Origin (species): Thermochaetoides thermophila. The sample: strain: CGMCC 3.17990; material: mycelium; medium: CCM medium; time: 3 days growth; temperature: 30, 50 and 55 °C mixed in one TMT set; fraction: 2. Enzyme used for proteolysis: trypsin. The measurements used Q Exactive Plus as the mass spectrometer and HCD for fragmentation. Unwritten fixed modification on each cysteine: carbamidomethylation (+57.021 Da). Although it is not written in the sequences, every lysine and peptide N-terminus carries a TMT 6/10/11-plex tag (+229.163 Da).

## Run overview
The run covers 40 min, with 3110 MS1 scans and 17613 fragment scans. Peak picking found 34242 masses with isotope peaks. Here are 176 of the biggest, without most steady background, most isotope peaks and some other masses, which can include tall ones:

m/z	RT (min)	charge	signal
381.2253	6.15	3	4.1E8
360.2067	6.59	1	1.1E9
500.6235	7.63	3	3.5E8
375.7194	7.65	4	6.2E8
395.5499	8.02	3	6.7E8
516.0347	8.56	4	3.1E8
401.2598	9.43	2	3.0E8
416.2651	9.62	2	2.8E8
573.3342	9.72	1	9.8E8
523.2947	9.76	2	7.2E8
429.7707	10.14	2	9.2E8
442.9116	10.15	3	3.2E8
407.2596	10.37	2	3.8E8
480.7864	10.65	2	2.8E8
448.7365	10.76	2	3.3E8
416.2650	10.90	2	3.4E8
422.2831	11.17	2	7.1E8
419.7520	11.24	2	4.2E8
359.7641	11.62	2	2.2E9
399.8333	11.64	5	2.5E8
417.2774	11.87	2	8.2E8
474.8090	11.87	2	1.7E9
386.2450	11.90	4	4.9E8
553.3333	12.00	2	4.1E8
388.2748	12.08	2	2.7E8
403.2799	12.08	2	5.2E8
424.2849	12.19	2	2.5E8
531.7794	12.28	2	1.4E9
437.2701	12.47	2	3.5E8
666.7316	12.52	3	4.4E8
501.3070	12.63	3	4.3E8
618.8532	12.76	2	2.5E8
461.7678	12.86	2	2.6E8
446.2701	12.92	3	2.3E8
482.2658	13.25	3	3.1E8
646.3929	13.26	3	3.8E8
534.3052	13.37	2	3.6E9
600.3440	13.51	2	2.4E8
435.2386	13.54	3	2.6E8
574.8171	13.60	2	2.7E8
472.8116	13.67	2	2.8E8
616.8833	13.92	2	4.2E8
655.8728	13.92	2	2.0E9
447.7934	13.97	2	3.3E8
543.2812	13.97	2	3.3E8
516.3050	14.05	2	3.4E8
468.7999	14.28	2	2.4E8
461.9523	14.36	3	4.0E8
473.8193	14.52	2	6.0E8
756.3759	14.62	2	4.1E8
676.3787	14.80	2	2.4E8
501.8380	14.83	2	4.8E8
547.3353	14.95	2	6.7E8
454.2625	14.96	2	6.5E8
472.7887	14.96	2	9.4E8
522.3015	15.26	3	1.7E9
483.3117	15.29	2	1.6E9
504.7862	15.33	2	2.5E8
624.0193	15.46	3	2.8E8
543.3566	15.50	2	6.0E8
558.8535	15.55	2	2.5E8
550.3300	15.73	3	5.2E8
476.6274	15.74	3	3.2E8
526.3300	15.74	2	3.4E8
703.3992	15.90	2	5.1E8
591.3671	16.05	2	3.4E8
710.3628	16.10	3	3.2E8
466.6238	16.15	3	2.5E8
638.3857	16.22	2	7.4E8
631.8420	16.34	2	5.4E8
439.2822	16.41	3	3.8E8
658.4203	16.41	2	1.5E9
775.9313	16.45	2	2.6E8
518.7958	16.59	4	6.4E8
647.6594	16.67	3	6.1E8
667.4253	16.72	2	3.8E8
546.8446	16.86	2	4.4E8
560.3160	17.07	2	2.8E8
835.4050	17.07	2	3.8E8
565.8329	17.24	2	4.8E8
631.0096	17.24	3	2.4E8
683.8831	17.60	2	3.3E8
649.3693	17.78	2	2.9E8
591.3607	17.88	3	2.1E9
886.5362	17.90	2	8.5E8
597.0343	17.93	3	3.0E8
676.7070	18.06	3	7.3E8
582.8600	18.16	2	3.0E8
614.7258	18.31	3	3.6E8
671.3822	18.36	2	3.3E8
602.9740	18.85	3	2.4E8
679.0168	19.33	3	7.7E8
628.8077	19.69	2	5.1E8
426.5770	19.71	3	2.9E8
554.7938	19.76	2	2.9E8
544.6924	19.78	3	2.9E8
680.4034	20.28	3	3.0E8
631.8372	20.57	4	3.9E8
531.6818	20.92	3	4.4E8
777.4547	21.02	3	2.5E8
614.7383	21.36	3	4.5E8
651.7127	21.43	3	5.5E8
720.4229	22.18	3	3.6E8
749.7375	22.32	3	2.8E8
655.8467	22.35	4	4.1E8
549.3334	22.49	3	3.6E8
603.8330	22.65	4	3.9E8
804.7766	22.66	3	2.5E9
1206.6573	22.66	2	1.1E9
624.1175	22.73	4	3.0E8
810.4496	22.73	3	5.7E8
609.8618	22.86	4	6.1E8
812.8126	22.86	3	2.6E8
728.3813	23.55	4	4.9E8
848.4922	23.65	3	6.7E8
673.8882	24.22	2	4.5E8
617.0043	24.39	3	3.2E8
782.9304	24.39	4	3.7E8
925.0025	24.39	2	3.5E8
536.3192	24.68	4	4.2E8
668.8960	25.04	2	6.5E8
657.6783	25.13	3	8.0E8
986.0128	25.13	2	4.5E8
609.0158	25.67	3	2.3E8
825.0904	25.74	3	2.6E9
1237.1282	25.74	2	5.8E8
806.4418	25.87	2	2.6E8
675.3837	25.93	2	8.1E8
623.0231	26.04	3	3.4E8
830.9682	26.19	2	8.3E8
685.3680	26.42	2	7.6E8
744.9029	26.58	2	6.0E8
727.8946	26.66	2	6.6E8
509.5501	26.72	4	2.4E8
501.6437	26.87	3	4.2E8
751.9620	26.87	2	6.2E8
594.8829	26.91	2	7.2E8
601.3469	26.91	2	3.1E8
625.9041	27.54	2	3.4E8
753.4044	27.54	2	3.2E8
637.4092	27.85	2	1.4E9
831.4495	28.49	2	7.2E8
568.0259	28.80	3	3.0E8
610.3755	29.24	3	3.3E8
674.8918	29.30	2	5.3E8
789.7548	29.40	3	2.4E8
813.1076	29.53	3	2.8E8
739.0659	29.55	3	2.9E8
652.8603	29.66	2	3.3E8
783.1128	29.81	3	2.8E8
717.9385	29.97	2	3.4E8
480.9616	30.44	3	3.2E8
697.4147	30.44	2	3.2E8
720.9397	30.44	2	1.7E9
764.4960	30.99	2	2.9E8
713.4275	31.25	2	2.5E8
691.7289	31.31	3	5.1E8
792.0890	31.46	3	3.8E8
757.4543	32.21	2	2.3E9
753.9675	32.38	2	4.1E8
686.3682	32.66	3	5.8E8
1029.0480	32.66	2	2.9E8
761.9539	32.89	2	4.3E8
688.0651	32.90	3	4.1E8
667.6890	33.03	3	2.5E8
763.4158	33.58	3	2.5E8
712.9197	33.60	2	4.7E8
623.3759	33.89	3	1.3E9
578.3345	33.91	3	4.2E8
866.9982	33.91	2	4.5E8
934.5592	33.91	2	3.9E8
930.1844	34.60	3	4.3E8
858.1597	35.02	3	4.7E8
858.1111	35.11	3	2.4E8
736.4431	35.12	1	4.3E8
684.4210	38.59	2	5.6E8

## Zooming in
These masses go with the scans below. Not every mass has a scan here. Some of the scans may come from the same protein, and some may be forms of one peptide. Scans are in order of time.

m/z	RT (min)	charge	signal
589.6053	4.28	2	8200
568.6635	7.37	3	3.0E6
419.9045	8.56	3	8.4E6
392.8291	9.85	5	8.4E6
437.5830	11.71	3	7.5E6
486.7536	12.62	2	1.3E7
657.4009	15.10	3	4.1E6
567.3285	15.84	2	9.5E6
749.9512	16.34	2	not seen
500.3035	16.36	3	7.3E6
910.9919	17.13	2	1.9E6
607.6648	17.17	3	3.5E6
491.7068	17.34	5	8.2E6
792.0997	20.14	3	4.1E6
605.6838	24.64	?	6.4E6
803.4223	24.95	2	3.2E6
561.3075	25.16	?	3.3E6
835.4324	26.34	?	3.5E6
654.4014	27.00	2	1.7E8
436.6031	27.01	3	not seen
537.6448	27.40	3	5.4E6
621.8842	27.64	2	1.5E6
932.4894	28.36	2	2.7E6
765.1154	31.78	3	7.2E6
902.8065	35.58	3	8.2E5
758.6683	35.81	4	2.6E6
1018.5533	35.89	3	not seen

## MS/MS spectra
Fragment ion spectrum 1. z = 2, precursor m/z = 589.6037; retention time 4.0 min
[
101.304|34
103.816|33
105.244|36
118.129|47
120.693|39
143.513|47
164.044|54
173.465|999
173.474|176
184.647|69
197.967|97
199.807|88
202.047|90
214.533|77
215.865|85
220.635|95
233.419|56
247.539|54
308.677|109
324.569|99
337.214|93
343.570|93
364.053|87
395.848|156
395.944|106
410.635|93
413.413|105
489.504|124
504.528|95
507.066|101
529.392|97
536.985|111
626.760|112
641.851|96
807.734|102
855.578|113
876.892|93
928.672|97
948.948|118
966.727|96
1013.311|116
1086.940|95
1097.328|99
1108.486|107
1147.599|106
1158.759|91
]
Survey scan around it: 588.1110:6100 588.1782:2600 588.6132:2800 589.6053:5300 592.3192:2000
Peptide call: no confident match

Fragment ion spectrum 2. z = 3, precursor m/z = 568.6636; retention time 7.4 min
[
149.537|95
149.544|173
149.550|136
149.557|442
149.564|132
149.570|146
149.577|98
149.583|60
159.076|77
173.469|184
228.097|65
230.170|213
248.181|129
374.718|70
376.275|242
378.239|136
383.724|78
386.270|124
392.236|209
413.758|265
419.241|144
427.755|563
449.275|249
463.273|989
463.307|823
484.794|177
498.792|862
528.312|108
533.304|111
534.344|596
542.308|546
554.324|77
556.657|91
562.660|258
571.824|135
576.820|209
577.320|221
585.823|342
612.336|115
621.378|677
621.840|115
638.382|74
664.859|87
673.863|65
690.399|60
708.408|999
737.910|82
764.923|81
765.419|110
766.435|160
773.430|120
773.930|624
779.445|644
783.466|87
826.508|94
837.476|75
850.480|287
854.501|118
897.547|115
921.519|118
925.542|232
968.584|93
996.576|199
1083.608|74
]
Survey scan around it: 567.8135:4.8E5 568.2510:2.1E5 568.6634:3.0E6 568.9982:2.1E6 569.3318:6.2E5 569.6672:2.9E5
Peptide call: RPATQAAASSASK
Est. probability: 99%
Could also be: nothing close
Assignments: 159.08 (internal AS), 230.17 (intact tag), 376.28 (y1), 383.72 (b5-NH3^2), 386.27 (b1), 392.24 (b5^2), 419.24 (b6-NH3^2), 427.76 (b6^2), 463.27 (b7^2), 463.31 (y2), 498.79 (b8^2), 533.30 (b9-H2O^2), 534.34 (y3), 542.31 (b9^2), 562.66 (p-H2O^3), 576.82 (b10-H2O^2), 577.32 (b10-H2O^2 13C), 585.82 (b10^2), 612.34 (b11-H2O^2), 621.38 (y4), 638.38 (b4-NH3), 664.86 (b12^2), 690.40 (y5-H2O), 708.41 (y5), 766.44 (b5-NH3), 779.45 (y6), 783.47 (b5), 826.51 (a6), 837.48 (b6-NH3), 850.48 (y7), 854.50 (b6), 897.55 (a7), 921.52 (y8), 925.54 (b7), 968.58 (a8), 996.58 (b8), 1083.61 (b9)

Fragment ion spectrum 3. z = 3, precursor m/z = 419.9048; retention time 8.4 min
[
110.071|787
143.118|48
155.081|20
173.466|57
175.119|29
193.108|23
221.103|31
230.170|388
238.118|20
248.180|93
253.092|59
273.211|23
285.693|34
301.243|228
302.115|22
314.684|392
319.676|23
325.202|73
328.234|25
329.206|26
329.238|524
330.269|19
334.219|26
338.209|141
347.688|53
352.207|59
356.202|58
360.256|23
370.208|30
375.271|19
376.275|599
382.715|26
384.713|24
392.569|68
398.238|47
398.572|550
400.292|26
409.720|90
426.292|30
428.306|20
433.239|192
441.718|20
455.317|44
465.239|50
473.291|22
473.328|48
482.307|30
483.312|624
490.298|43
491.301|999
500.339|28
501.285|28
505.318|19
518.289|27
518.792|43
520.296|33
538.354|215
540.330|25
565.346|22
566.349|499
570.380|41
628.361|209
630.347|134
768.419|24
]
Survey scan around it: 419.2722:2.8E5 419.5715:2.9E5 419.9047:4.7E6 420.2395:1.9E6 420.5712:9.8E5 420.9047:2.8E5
Peptide call: VPGM[+15.9949]HDK
Est. probability: 99%
Could also be: nothing close
Assignments: 110.07 (Imm-H), 155.08 (internal PG), 230.17 (intact tag), 253.09 (internal HD), 301.24 (a1), 302.12 (internal PGM[+15.9949]), 314.68 (y3^2), 329.24 (b1), 376.28 (y1), 398.57 (p-CH4SO^3), 426.29 (b2), 433.24 (y6-CH4SO^2), 441.72 (b6^2), 455.32 (a3), 465.24 (y6^2), 473.29 (y2-H2O), 483.31 (b3), 491.30 (y2), 566.35 (b4-CH4SO), 628.36 (y3), 630.35 (b4), 768.42 (y5-CH4SO)

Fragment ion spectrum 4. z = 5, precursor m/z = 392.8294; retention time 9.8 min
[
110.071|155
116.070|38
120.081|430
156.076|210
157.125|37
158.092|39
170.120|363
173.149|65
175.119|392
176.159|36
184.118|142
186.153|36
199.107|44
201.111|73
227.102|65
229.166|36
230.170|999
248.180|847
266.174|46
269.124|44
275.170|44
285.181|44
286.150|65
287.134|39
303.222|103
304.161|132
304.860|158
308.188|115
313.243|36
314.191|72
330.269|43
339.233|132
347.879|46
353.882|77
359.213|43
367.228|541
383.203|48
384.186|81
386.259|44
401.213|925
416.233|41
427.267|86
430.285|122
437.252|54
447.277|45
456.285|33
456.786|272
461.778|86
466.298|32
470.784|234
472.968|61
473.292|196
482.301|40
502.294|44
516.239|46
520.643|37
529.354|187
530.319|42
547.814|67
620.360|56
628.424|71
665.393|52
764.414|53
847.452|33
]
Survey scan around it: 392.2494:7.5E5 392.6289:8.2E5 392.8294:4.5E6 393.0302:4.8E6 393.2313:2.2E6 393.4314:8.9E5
Peptide call: no reliable match

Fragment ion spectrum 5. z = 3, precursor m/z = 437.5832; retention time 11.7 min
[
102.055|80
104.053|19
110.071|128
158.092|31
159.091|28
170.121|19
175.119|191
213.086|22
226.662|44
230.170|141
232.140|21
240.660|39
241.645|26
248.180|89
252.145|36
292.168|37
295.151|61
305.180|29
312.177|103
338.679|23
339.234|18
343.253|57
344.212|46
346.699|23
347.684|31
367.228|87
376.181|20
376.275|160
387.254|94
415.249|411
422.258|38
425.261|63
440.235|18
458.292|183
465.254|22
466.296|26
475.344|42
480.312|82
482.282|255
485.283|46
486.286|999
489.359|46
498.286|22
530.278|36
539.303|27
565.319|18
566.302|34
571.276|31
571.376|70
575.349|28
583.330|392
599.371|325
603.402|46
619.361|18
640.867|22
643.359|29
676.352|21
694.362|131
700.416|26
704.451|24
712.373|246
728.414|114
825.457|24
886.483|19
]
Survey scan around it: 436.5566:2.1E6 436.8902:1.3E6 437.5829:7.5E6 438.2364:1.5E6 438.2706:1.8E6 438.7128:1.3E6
Peptide call: GGAALETGLHR
Est. probability: 99%
Could also be: nothing close
Assignments: 102.06 (Imm-E), 110.07 (Imm-H), 158.09 (y1-NH3), 175.12 (y1), 230.17 (intact tag), 241.65 (y4^2), 292.17 (y5^2), 295.15 (y2-NH3), 312.18 (y2), 344.21 (b2), 347.68 (y6-H2O^2), 387.25 (a3), 415.25 (b3), 425.26 (y3), 440.24 (y8-NH3^2), 458.29 (a4), 465.25 (y4-NH3), 482.28 (y4), 486.29 (b4), 565.32 (y5-H2O), 566.30 (y5-NH3), 571.38 (a5), 583.33 (y5), 599.37 (b5), 694.36 (y6-H2O), 700.42 (a6), 712.37 (y6), 728.41 (b6), 825.46 (y7), 886.48 (b8)

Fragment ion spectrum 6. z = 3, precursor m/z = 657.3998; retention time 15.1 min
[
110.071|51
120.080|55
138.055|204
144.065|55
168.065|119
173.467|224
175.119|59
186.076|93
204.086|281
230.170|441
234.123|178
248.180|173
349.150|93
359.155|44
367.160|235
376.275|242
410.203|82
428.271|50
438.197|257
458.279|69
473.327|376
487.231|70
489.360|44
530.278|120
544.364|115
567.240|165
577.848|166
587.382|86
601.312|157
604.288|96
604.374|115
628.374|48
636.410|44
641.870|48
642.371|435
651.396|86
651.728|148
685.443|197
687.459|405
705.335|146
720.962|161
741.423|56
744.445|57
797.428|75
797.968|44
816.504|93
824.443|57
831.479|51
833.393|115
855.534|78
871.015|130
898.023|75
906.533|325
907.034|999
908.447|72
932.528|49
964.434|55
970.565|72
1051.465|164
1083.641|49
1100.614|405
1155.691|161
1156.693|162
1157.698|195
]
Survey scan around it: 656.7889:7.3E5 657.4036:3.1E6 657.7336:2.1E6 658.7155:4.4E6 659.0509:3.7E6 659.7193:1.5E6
Peptide call: GNEAPVKEPTLK
Est. probability: 99%
Could also be: nothing close
Assignments: 230.17 (intact tag), 376.28 (y1), 489.36 (y2), 530.28 (b3), 577.85 (b7^2), 587.38 (y6^2), 601.31 (b4), 642.37 (b8^2), 651.40 (p-H2O^3), 651.73 (p-NH3^3), 685.44 (y8^2), 687.46 (y4), 720.96 (y9^2), 741.42 (b10^2), 797.43 (b6), 797.97 (b11^2), 816.50 (y5)

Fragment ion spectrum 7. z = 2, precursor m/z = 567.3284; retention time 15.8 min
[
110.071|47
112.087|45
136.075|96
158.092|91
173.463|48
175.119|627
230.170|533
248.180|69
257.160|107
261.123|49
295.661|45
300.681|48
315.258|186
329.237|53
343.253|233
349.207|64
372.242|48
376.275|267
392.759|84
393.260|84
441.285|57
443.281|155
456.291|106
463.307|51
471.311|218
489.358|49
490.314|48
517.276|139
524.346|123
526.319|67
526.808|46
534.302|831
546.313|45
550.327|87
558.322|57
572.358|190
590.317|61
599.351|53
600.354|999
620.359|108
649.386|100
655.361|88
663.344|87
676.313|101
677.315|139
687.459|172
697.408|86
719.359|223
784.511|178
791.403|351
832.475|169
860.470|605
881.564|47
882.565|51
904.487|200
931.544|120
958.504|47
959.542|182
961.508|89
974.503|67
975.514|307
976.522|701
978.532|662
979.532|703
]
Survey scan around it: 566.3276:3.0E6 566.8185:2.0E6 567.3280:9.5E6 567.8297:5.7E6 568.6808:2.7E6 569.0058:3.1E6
Peptide call: IQEPYVR
Est. probability: 99%
Could also be: nothing close
Assignments: 112.09 (Imm-R-NH3), 136.08 (Imm-Y), 158.09 (y1-NH3), 175.12 (y1), 230.17 (intact tag), 257.16 (y2-NH3), 261.12 (internal PY), 315.26 (a1), 343.25 (b1), 471.31 (b2), 517.28 (y4-NH3), 534.30 (y4), 558.32 (p-H2O^2), 572.36 (a3), 600.35 (b3), 663.34 (y5), 697.41 (b4), 791.40 (y6), 832.48 (a5), 860.47 (b5), 931.54 (a6), 959.54 (b6)

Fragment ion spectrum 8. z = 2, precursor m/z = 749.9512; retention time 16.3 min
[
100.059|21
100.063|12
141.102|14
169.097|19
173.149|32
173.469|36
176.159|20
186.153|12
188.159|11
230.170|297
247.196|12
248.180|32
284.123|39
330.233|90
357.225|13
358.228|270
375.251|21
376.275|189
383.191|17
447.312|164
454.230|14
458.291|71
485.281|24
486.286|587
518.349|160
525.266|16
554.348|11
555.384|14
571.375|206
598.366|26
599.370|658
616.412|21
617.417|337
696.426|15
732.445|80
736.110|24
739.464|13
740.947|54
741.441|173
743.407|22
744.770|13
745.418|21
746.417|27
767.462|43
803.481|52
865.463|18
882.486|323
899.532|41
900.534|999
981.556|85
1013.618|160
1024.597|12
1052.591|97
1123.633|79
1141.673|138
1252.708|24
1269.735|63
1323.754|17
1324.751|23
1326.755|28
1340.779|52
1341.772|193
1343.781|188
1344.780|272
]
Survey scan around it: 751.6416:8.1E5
Peptide call: QQLPADVAAK
Est. probability: 99%
Could also be: nothing close
Assignments: 141.10 (internal PA-CO), 169.10 (internal PA), 230.17 (intact tag), 284.12 (internal PAD), 330.23 (a1), 358.23 (b1), 376.28 (y1), 383.19 (internal PADV), 447.31 (y2), 454.23 (internal PADVA), 458.29 (a2), 486.29 (b2), 518.35 (y3), 525.27 (internal PADVAA), 571.38 (a3), 599.37 (b3), 617.42 (y4), 696.43 (b4), 732.45 (y5), 739.46 (a5), 740.95 (p-H2O^2), 741.44 (p-NH3^2), 767.46 (b5), 803.48 (y6), 865.46 (b6-NH3), 882.49 (b6), 900.53 (y7), 981.56 (b7), 1013.62 (y8), 1024.60 (a8), 1052.59 (b8), 1123.63 (b9), 1141.67 (y9)

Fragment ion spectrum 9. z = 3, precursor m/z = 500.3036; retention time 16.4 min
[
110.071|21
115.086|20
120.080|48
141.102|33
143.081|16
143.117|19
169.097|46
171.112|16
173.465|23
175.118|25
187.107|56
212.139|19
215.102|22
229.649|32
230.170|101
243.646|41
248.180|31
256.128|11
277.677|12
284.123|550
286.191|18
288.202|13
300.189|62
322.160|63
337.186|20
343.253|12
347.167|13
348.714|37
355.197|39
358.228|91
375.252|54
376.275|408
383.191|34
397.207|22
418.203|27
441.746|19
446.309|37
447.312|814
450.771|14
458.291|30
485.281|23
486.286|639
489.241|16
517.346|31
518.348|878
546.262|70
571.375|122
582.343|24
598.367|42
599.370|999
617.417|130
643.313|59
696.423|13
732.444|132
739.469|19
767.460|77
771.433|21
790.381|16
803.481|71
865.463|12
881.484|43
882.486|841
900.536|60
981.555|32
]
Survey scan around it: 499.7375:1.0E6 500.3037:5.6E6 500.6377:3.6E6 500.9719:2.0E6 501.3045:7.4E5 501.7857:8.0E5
The same neutral mass as scan 8, at another charge and at about the same time. Shared peaks include that scan's b7, y1, y2, y3, y4, y5, y6 and y7.
Peptide call: QQLPADVAAK
Est. probability: 99%
Could also be: nothing close
Assignments: 115.09 (internal AA-CO), 141.10 (internal PA-CO), 143.08 (internal AA), 143.12 (internal VA-CO), 169.10 (internal PA), 171.11 (internal VA), 187.11 (internal DV-CO), 215.10 (internal DV), 230.17 (intact tag), 284.12 (internal PAD), 358.23 (b1), 376.28 (y1), 383.19 (internal PADV), 397.21 (internal LPAD), 447.31 (y2), 450.77 (y7^2), 458.29 (a2), 486.29 (b2), 518.35 (y3), 571.38 (a3), 582.34 (b3-NH3), 599.37 (b3), 617.42 (y4), 696.42 (b4), 732.44 (y5), 739.47 (a5), 767.46 (b5), 803.48 (y6), 865.46 (b6-NH3), 882.49 (b6), 900.54 (y7), 981.56 (b7)

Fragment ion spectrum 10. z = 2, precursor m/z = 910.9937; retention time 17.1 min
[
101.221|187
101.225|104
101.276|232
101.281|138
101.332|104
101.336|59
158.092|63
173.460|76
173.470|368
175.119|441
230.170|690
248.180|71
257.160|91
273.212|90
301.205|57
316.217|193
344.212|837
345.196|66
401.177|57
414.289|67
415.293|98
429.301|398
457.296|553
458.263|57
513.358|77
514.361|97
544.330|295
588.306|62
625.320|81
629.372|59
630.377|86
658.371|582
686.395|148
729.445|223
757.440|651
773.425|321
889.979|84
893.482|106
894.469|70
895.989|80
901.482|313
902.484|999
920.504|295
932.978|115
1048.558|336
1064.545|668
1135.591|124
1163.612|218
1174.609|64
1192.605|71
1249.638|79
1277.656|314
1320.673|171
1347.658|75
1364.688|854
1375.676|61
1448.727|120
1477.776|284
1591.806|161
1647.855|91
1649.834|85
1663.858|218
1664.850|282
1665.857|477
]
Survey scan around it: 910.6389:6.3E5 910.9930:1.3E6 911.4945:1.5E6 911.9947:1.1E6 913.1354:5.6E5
Peptide call: NISNVYQSGGAQVVR
Est. probability: 99%
Could also be: nothing close
Assignments: 158.09 (y1-NH3), 175.12 (y1), 230.17 (intact tag), 257.16 (y2-NH3), 316.22 (a1), 344.21 (b1), 429.30 (a2), 457.30 (b2), 544.33 (b3), 629.37 (y6), 630.38 (a4), 658.37 (b4), 686.40 (y7), 729.45 (a5), 757.44 (b5), 773.43 (y8), 901.48 (y9), 902.48 (p-NH3^2), 920.50 (b6), 1048.56 (b7), 1064.55 (y10), 1135.59 (b8), 1163.61 (y11), 1174.61 (b9-H2O), 1192.61 (b9), 1249.64 (b10), 1277.66 (y12), 1320.67 (b11), 1347.66 (y13-NH3), 1364.69 (y13), 1448.73 (b12), 1477.78 (y14)

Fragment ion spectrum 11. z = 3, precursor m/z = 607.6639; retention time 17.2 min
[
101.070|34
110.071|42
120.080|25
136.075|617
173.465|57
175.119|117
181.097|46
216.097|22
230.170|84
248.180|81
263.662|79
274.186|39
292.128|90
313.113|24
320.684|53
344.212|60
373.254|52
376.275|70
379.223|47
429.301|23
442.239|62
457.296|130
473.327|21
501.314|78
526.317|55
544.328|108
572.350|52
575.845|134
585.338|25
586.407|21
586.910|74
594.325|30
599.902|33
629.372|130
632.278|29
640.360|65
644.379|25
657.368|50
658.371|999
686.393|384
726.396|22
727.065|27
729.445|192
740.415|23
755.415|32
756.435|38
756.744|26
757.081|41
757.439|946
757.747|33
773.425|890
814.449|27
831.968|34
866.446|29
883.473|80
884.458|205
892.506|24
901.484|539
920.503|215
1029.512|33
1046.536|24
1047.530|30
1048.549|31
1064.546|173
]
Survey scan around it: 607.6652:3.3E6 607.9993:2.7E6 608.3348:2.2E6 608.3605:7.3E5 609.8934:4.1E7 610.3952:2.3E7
Same neutral mass as scan 10, in a different charge state and at about the same time. Shared peaks include that scan's b5, b6, y1, y6, y7, y8, y9 and y10.
Peptide call: NISNVYQSGGAQVVR
Est. probability: 99%
Could also be: nothing close
Assignments: 101.07 (Imm-Q), 136.08 (Imm-Y), 175.12 (y1), 216.10 (internal QS), 230.17 (intact tag), 274.19 (y2), 292.13 (internal YQ), 344.21 (b1), 373.25 (y3), 429.30 (a2), 442.24 (y9-H2O^2), 457.30 (b2), 501.31 (y4), 526.32 (b3-H2O), 544.33 (b3), 572.35 (y5), 629.37 (y6), 640.36 (b4-H2O), 658.37 (b4), 686.39 (y7), 729.45 (a5), 740.42 (b5-NH3), 755.42 (y8-H2O), 757.44 (b5), 773.43 (y8), 883.47 (y9-H2O), 884.46 (y9-NH3), 892.51 (a6), 901.48 (y9), 920.50 (b6), 1046.54 (y10-H2O), 1064.55 (y10)

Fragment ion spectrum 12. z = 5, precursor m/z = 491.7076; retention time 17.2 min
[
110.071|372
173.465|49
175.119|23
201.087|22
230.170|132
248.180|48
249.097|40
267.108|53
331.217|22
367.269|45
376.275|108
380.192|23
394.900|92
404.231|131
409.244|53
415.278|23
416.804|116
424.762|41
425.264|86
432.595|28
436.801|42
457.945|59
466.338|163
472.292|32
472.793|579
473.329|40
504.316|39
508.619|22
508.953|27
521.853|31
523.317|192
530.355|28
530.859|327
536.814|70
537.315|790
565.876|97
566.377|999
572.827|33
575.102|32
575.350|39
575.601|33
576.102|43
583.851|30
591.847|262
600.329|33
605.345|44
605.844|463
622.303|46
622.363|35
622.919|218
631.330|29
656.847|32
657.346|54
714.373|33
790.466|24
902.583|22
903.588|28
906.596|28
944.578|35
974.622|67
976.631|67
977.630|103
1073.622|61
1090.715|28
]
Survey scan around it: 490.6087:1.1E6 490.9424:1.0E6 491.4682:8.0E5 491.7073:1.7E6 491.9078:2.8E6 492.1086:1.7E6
Peptide call: KLEDEHIAEVVKK
Est. probability: 99%
Could also be: nothing close
Assignments: 110.07 (Imm-H), 201.09 (internal AE), 230.17 (intact tag), 249.10 (internal EH-H2O), 267.11 (internal EH), 367.27 (y2^2), 376.28 (y1), 380.19 (internal EHI), 404.23 (b6^3), 415.28 (b3^2), 416.80 (y3^2), 466.34 (y4^2), 472.79 (b4^2), 504.32 (y9^3), 508.62 (b9^3), 508.95 (b9^3 13C), 521.85 (y5-H2O^2), 530.86 (y5^2), 537.32 (b5^2), 566.38 (y6^2), 605.84 (b6^2), 622.92 (y7^2), 944.58 (b4), 1073.62 (b5)

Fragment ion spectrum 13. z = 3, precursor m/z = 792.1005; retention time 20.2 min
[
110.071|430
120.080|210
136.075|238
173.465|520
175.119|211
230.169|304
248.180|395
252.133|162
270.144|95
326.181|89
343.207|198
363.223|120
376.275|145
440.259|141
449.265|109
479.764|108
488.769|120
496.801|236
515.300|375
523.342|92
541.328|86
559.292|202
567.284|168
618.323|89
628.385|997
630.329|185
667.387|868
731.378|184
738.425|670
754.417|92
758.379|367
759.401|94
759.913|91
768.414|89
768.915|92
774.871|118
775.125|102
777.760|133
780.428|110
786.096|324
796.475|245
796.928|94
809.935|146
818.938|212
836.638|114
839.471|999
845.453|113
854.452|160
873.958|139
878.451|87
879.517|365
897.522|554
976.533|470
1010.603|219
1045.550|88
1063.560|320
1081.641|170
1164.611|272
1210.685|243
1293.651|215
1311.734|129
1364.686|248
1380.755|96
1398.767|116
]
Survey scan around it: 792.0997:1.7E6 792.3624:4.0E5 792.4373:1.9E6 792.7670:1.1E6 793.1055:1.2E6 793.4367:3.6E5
Peptide call: GVEIPATIAETSHTAPVQPAR
Est. probability: 99%
Could also be: nothing close
Assignments: 110.07 (Imm-H), 175.12 (y1), 230.17 (intact tag), 252.13 (internal PAT-H2O), 270.14 (internal PAT), 326.18 (y3-NH3), 343.21 (y3), 479.76 (y9-H2O^2), 488.77 (y9^2), 515.30 (b3), 628.39 (b4), 667.39 (y6), 738.43 (y7), 768.41 (b13^2), 768.92 (b13^2 13C), 786.10 (p-H2O^3), 796.48 (b6), 809.94 (b14-H2O^2), 818.94 (b14^2), 839.47 (y8), 845.45 (b15-H2O^2), 854.45 (b15^2), 873.96 (y17^2), 879.52 (b7-H2O), 897.52 (b7), 976.53 (y9), 1010.60 (b8), 1045.55 (y10-H2O), 1063.56 (y10), 1081.64 (b9), 1164.61 (y11), 1210.69 (b10), 1293.65 (y12), 1311.73 (b11), 1364.69 (y13), 1380.76 (b12-H2O), 1398.77 (b12)

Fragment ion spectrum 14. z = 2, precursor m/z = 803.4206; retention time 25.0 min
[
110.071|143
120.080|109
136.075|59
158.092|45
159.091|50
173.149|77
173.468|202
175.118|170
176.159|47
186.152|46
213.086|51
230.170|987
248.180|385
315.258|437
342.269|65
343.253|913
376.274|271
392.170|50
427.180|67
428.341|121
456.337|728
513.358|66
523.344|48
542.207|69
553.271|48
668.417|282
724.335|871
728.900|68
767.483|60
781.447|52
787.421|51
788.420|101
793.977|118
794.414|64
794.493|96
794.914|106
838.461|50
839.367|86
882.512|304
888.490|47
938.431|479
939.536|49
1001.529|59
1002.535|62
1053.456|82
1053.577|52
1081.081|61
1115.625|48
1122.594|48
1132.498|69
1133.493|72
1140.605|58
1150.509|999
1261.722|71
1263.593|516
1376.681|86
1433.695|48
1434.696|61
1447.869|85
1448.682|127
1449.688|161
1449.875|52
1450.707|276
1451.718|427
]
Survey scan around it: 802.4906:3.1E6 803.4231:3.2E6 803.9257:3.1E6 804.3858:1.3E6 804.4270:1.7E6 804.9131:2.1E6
Peptide call: ILPDVDGNSFSGR
Est. probability: 99%
Could also be: nothing close
Assignments: 120.08 (Imm-F), 158.09 (y1-NH3), 175.12 (y1), 213.09 (internal PD), 230.17 (intact tag), 315.26 (a1), 343.25 (b1), 427.18 (internal PDVD), 428.34 (a2), 456.34 (b2), 553.27 (y5), 668.42 (b4), 724.34 (y7), 767.48 (b5), 794.41 (p-H2O^2), 794.91 (p-NH3^2), 839.37 (y8), 882.51 (b6), 938.43 (y9), 939.54 (b7), 1053.46 (y10), 1053.58 (b8), 1122.59 (b9-H2O), 1132.50 (y11-H2O), 1133.49 (y11-NH3), 1140.61 (b9), 1150.51 (y11), 1263.59 (y12)

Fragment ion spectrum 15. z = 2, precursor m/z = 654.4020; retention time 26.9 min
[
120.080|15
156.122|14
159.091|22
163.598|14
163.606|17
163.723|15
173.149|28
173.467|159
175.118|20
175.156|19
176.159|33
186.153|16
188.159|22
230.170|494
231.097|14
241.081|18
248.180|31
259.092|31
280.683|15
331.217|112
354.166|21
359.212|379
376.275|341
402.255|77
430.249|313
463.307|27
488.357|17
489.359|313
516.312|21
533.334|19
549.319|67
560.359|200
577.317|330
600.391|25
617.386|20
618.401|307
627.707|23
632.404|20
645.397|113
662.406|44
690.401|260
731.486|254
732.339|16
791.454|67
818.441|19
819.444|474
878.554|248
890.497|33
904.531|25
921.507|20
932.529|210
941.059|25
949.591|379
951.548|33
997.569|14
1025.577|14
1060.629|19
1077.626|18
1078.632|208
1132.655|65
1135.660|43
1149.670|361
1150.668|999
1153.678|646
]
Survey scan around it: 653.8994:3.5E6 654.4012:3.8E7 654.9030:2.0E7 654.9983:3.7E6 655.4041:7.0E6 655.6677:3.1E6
Peptide call: EAFLELK
Est. probability: 99%
Could also be: nothing close
Assignments: 120.08 (Imm-F), 230.17 (intact tag), 331.22 (a1), 359.21 (b1), 376.28 (y1), 402.26 (a2), 430.25 (b2), 489.36 (y2), 549.32 (a3), 577.32 (b3), 600.39 (y3-H2O), 618.40 (y3), 645.40 (p-H2O^2), 662.41 (a4), 690.40 (b4), 731.49 (y4), 791.45 (a5), 819.44 (b5), 878.55 (y5), 904.53 (a6), 932.53 (b6), 949.59 (y6)

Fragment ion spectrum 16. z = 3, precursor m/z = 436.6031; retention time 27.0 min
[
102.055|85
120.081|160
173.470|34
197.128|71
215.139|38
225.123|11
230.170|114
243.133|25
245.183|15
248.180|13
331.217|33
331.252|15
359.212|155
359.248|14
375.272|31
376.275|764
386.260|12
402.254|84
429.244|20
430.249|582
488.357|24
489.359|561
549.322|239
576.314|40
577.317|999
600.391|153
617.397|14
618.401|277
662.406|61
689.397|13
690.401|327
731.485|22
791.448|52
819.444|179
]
The same neutral mass as scan 15, at another charge and at about the same time. Shared peaks include that scan's b2, b3, b4, b5, y1, y2, y3 and y4.
Peptide call: EAFLELK
Est. probability: 99%
Could also be: nothing close
Assignments: 102.06 (Imm-E), 120.08 (Imm-F), 215.14 (internal LE-CO), 225.12 (internal LE-H2O), 230.17 (intact tag), 243.13 (internal LE), 245.18 (y2^2), 331.22 (a1), 359.21 (b1), 359.25 (y1-NH3), 376.28 (y1), 402.25 (a2), 430.25 (b2), 489.36 (y2), 549.32 (a3), 577.32 (b3), 600.39 (y3-H2O), 618.40 (y3), 662.41 (a4), 690.40 (b4), 731.49 (y4), 791.45 (a5), 819.44 (b5)

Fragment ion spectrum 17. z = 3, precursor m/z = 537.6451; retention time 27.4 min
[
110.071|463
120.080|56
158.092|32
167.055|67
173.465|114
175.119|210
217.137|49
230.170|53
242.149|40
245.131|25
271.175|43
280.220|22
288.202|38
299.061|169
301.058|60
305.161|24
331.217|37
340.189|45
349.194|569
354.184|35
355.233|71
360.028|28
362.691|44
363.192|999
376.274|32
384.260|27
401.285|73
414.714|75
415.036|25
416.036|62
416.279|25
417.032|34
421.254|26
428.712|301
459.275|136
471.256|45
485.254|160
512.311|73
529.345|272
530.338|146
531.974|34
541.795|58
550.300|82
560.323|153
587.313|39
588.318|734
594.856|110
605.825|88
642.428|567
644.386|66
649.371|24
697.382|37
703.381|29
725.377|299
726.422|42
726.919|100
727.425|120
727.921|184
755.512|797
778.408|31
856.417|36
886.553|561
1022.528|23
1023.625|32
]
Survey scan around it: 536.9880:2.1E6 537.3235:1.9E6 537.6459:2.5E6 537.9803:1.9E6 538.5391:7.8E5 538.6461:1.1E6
Peptide call: TQEHMLLQLLR
Est. probability: 99%
Could also be: nothing close
Assignments: 110.07 (Imm-H), 158.09 (y1-NH3), 175.12 (y1), 217.14 (internal ML-CO), 230.17 (intact tag), 242.15 (internal LQ), 245.13 (internal ML), 271.18 (y2-NH3), 288.20 (y2), 331.22 (b1), 354.18 (b4-H2O^2), 355.23 (internal LLQ), 363.19 (b4^2), 384.26 (y3-NH3), 401.29 (y3), 428.71 (b5^2), 459.28 (b2), 485.25 (b6^2), 512.31 (y8^2), 529.35 (y4), 531.97 (p-NH3^3), 541.80 (b7^2), 560.32 (a3), 588.32 (b3), 605.83 (b8^2), 642.43 (y5), 697.38 (a4), 725.38 (b4), 755.51 (y6), 856.42 (b5), 886.55 (y7)
Probable second peptide in the scan: KMILDEVFR (3+, m/z 536.99): 421.25 (y3), 550.30 (y4), 778.41 (y6), 1022.53 (y8)

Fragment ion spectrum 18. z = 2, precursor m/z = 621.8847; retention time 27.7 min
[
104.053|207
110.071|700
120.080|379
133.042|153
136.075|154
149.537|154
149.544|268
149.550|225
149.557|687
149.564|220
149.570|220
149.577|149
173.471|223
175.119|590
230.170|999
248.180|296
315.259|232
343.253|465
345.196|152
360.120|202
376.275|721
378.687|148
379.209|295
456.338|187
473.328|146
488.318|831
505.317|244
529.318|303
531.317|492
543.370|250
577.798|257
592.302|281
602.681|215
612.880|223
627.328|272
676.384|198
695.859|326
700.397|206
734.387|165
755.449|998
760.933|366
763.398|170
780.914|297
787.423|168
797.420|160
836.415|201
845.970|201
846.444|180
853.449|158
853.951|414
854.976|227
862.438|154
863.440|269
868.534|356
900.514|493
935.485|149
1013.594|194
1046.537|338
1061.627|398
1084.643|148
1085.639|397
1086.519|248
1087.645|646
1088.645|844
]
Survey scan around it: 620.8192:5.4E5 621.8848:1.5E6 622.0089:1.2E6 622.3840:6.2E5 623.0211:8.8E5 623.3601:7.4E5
Peptide call: LLSPDLLSR
Est. probability: 99%
Could also be: nothing close
Assignments: 175.12 (y1), 230.17 (intact tag), 315.26 (a1), 343.25 (b1), 456.34 (b2), 488.32 (y4), 543.37 (b3), 612.88 (p-H2O^2), 700.40 (y6), 755.45 (b5), 787.42 (y7), 868.53 (b6), 900.51 (y8)
Probable second peptide in the scan: GLEFCVLSEGLRPR (3+, m/z 621.34): 529.32 (b3), 676.38 (b4), 836.42 (b5), 935.49 (b6)

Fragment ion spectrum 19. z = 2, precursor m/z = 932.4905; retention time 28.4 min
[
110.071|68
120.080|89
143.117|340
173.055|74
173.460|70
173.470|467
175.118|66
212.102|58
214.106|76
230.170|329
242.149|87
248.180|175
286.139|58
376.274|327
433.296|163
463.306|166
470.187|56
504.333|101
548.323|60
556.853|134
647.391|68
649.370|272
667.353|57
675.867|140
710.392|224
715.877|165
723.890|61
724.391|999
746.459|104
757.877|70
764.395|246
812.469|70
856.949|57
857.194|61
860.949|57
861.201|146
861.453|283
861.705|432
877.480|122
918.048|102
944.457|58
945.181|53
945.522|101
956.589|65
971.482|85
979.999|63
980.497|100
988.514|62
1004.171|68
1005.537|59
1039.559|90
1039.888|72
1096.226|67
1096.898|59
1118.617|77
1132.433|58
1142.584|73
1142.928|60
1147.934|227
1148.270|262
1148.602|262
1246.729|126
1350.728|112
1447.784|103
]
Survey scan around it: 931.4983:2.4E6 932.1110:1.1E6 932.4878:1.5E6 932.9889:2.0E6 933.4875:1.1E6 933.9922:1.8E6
Peptide call: not identified

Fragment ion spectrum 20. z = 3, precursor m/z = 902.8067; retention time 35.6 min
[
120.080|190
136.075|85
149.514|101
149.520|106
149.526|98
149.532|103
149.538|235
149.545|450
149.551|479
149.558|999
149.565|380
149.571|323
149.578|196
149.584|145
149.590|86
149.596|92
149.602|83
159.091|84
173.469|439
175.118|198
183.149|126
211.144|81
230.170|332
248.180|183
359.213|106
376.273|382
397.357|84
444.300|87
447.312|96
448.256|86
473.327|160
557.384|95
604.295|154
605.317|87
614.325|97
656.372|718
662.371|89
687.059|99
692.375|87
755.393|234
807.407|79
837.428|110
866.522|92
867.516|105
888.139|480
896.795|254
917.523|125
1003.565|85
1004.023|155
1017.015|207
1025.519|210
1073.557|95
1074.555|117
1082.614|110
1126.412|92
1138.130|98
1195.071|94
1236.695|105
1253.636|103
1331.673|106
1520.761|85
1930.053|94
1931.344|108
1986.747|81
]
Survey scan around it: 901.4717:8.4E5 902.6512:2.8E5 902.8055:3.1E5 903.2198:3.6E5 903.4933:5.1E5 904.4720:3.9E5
Peptide call: none found

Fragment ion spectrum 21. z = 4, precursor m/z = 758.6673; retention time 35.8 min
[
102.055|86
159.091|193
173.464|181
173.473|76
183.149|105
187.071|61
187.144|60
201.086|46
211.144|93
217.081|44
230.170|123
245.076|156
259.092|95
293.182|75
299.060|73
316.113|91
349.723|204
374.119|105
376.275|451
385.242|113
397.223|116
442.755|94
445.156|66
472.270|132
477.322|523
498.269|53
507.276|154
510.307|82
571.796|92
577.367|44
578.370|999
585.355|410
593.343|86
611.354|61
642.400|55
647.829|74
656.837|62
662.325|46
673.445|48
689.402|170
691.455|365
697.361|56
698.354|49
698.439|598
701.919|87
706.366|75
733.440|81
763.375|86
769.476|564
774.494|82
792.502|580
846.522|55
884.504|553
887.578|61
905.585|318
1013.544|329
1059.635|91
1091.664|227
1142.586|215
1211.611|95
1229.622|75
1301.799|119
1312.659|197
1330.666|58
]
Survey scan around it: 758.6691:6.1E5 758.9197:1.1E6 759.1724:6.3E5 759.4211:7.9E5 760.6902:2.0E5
Peptide call: QNLLADEESTVAETPIWLTLTTK
Est. probability: 99%
Could also be: nothing close
Assignments: 102.06 (Imm-E), 159.09 (Imm-W), 183.15 (internal PI-CO), 187.07 (internal AD), 201.09 (internal AE), 211.14 (internal PI), 217.08 (internal ES), 230.17 (intact tag), 245.08 (internal DE), 259.09 (internal EE), 316.11 (internal ADE), 374.12 (internal DEE), 376.28 (y1), 397.22 (internal PIW), 445.16 (internal ADEE), 472.27 (b2), 477.32 (y2), 498.27 (internal TPIW), 510.31 (internal PIWL), 578.37 (y3), 585.36 (b3), 611.35 (internal PIWLT), 642.40 (y9-H2O^2), 673.45 (y4-H2O), 691.46 (y4), 698.44 (b4), 769.48 (b5), 774.49 (y5-H2O), 792.50 (y5), 884.50 (b6), 887.58 (y6-H2O), 905.59 (y6), 1013.54 (b7), 1091.66 (y7), 1142.59 (b8), 1211.61 (b9-H2O), 1229.62 (b9), 1301.80 (y9), 1312.66 (b10-H2O), 1330.67 (b10)

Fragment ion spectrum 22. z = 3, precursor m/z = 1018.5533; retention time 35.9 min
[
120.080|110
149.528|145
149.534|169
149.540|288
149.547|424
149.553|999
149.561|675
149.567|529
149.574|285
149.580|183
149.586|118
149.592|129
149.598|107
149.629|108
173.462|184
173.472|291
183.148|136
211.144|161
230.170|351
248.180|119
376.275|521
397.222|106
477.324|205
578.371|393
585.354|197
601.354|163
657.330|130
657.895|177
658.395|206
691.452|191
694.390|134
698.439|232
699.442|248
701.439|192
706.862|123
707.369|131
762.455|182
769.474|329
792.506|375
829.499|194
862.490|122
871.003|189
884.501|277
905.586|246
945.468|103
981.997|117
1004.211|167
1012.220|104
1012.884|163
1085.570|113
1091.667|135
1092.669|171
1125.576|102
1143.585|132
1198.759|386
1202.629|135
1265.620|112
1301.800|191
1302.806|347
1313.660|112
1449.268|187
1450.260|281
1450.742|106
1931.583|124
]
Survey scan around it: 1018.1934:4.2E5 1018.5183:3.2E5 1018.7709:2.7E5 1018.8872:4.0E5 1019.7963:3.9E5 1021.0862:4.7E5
Against scan 21, the neutral mass is about 22.00 Da heavier. The peaks in common include scan 21's y1, y2, y3, y4, y5, y6, y7 and y9.
Peptide call: QNLLADEESTVAETPIWLTLTTK and a sodium ion in place of a proton (+21.982 Da), position not fixed by the fragments
Est. probability: 90%
Could also be: nothing close
Assignments: 230.17 (intact tag), 376.28 (y1), 397.22 (internal PIW), 477.32 (y2), 578.37 (y3), 585.35 (b3), 691.45 (y4), 698.44 (b4), 769.47 (b5), 792.51 (y5), 862.49 (y13^2), 884.50 (b6), 905.59 (y6), 1012.88 (p-NH3^3), 1085.57 (y17^2), 1091.67 (y7), 1092.67 (y7 13C), 1301.80 (y9)

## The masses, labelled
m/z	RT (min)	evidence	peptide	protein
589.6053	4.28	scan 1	unassigned	-
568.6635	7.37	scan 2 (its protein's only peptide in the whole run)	RPATQAAASSASK	NADH-ubiquinone oxidoreductase-like protein (G0S8H4) (rests on one peptide)
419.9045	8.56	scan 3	VPGM[+15.9949]HDK	Guanylate kinase (G0S705)
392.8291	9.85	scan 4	unassigned	-
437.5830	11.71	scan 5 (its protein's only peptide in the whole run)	GGAALETGLHR	uridine/cytidine kinase (G0S493) (rests on one peptide)
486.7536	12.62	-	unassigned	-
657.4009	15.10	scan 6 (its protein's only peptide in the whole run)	GNEAPVKEPTLK	YMC020W-like alpha/beta hydrolase domain-containing protein (G0S6N0) (rests on one peptide)
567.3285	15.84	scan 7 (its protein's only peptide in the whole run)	IQEPYVR	Putative bud site selection protein (G0SD67) (rests on one peptide)
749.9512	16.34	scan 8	QQLPADVAAK	Cobalamin-independent methionine synthase MetE C-terminal/archaeal domain-containing protein (G0S313)
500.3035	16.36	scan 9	QQLPADVAAK	Cobalamin-independent methionine synthase MetE C-terminal/archaeal domain-containing protein (G0S313)
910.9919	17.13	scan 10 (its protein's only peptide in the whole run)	NISNVYQSGGAQVVR	Putative chromatin structure-remodeling complex protein (G0S909) (rests on one peptide)
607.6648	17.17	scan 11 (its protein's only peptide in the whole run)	NISNVYQSGGAQVVR	Putative chromatin structure-remodeling complex protein (G0S909) (rests on one peptide)
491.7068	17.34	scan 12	KLEDEHIAEVVKK	Cobalamin-independent methionine synthase MetE C-terminal/archaeal domain-containing protein (G0S313)
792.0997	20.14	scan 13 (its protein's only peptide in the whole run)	GVEIPATIAETSHTAPVQPAR	Cation efflux protein transmembrane domain-containing protein (G0S0J5) (rests on one peptide)
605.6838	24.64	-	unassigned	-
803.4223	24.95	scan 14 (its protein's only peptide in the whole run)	ILPDVDGNSFSGR	Glycosyl transferase CAP10 domain-containing protein (G0SB68) (rests on one peptide)
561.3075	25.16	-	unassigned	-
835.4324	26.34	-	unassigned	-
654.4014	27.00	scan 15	EAFLELK	Guanylate kinase (G0S705)
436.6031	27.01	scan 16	EAFLELK	Guanylate kinase (G0S705)
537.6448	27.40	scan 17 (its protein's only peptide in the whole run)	TQEHMLLQLLR	MED8 (rests on one peptide)
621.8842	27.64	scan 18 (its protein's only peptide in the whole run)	LLSPDLLSR	Mitochondrial import inner membrane translocase subunit TIM50 (G0SGX3) (rests on one peptide)
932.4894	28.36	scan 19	unassigned	-
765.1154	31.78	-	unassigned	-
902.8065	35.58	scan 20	unassigned	-
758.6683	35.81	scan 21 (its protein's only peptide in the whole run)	QNLLADEESTVAETPIWLTLTTK	Uncharacterized protein (G0S7X0) (rests on one peptide)
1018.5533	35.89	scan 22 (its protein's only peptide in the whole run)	QNLLADEESTVAETPIWLTLTTK and a sodium ion in place of a proton (+21.982 Da), position not fixed by the fragments	Uncharacterized protein (G0S7X0) (rests on one peptide)

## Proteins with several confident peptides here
- Scans 3, 15 and 16: 2 peptides of Guanylate kinase (CTHT_0035690, G0S705, Chaetomium thermophilum). These scans cover residues 63-69 and 165-171 of its 197 residues.
- Scans 8, 9 and 12: 2 peptides of Cobalamin-independent methionine synthase MetE C-terminal/archaeal domain-containing protein (CTHT_0019270, G0S313, Chaetomium thermophilum). These scans cover residues 42-54 and 130-139 of its 384 residues.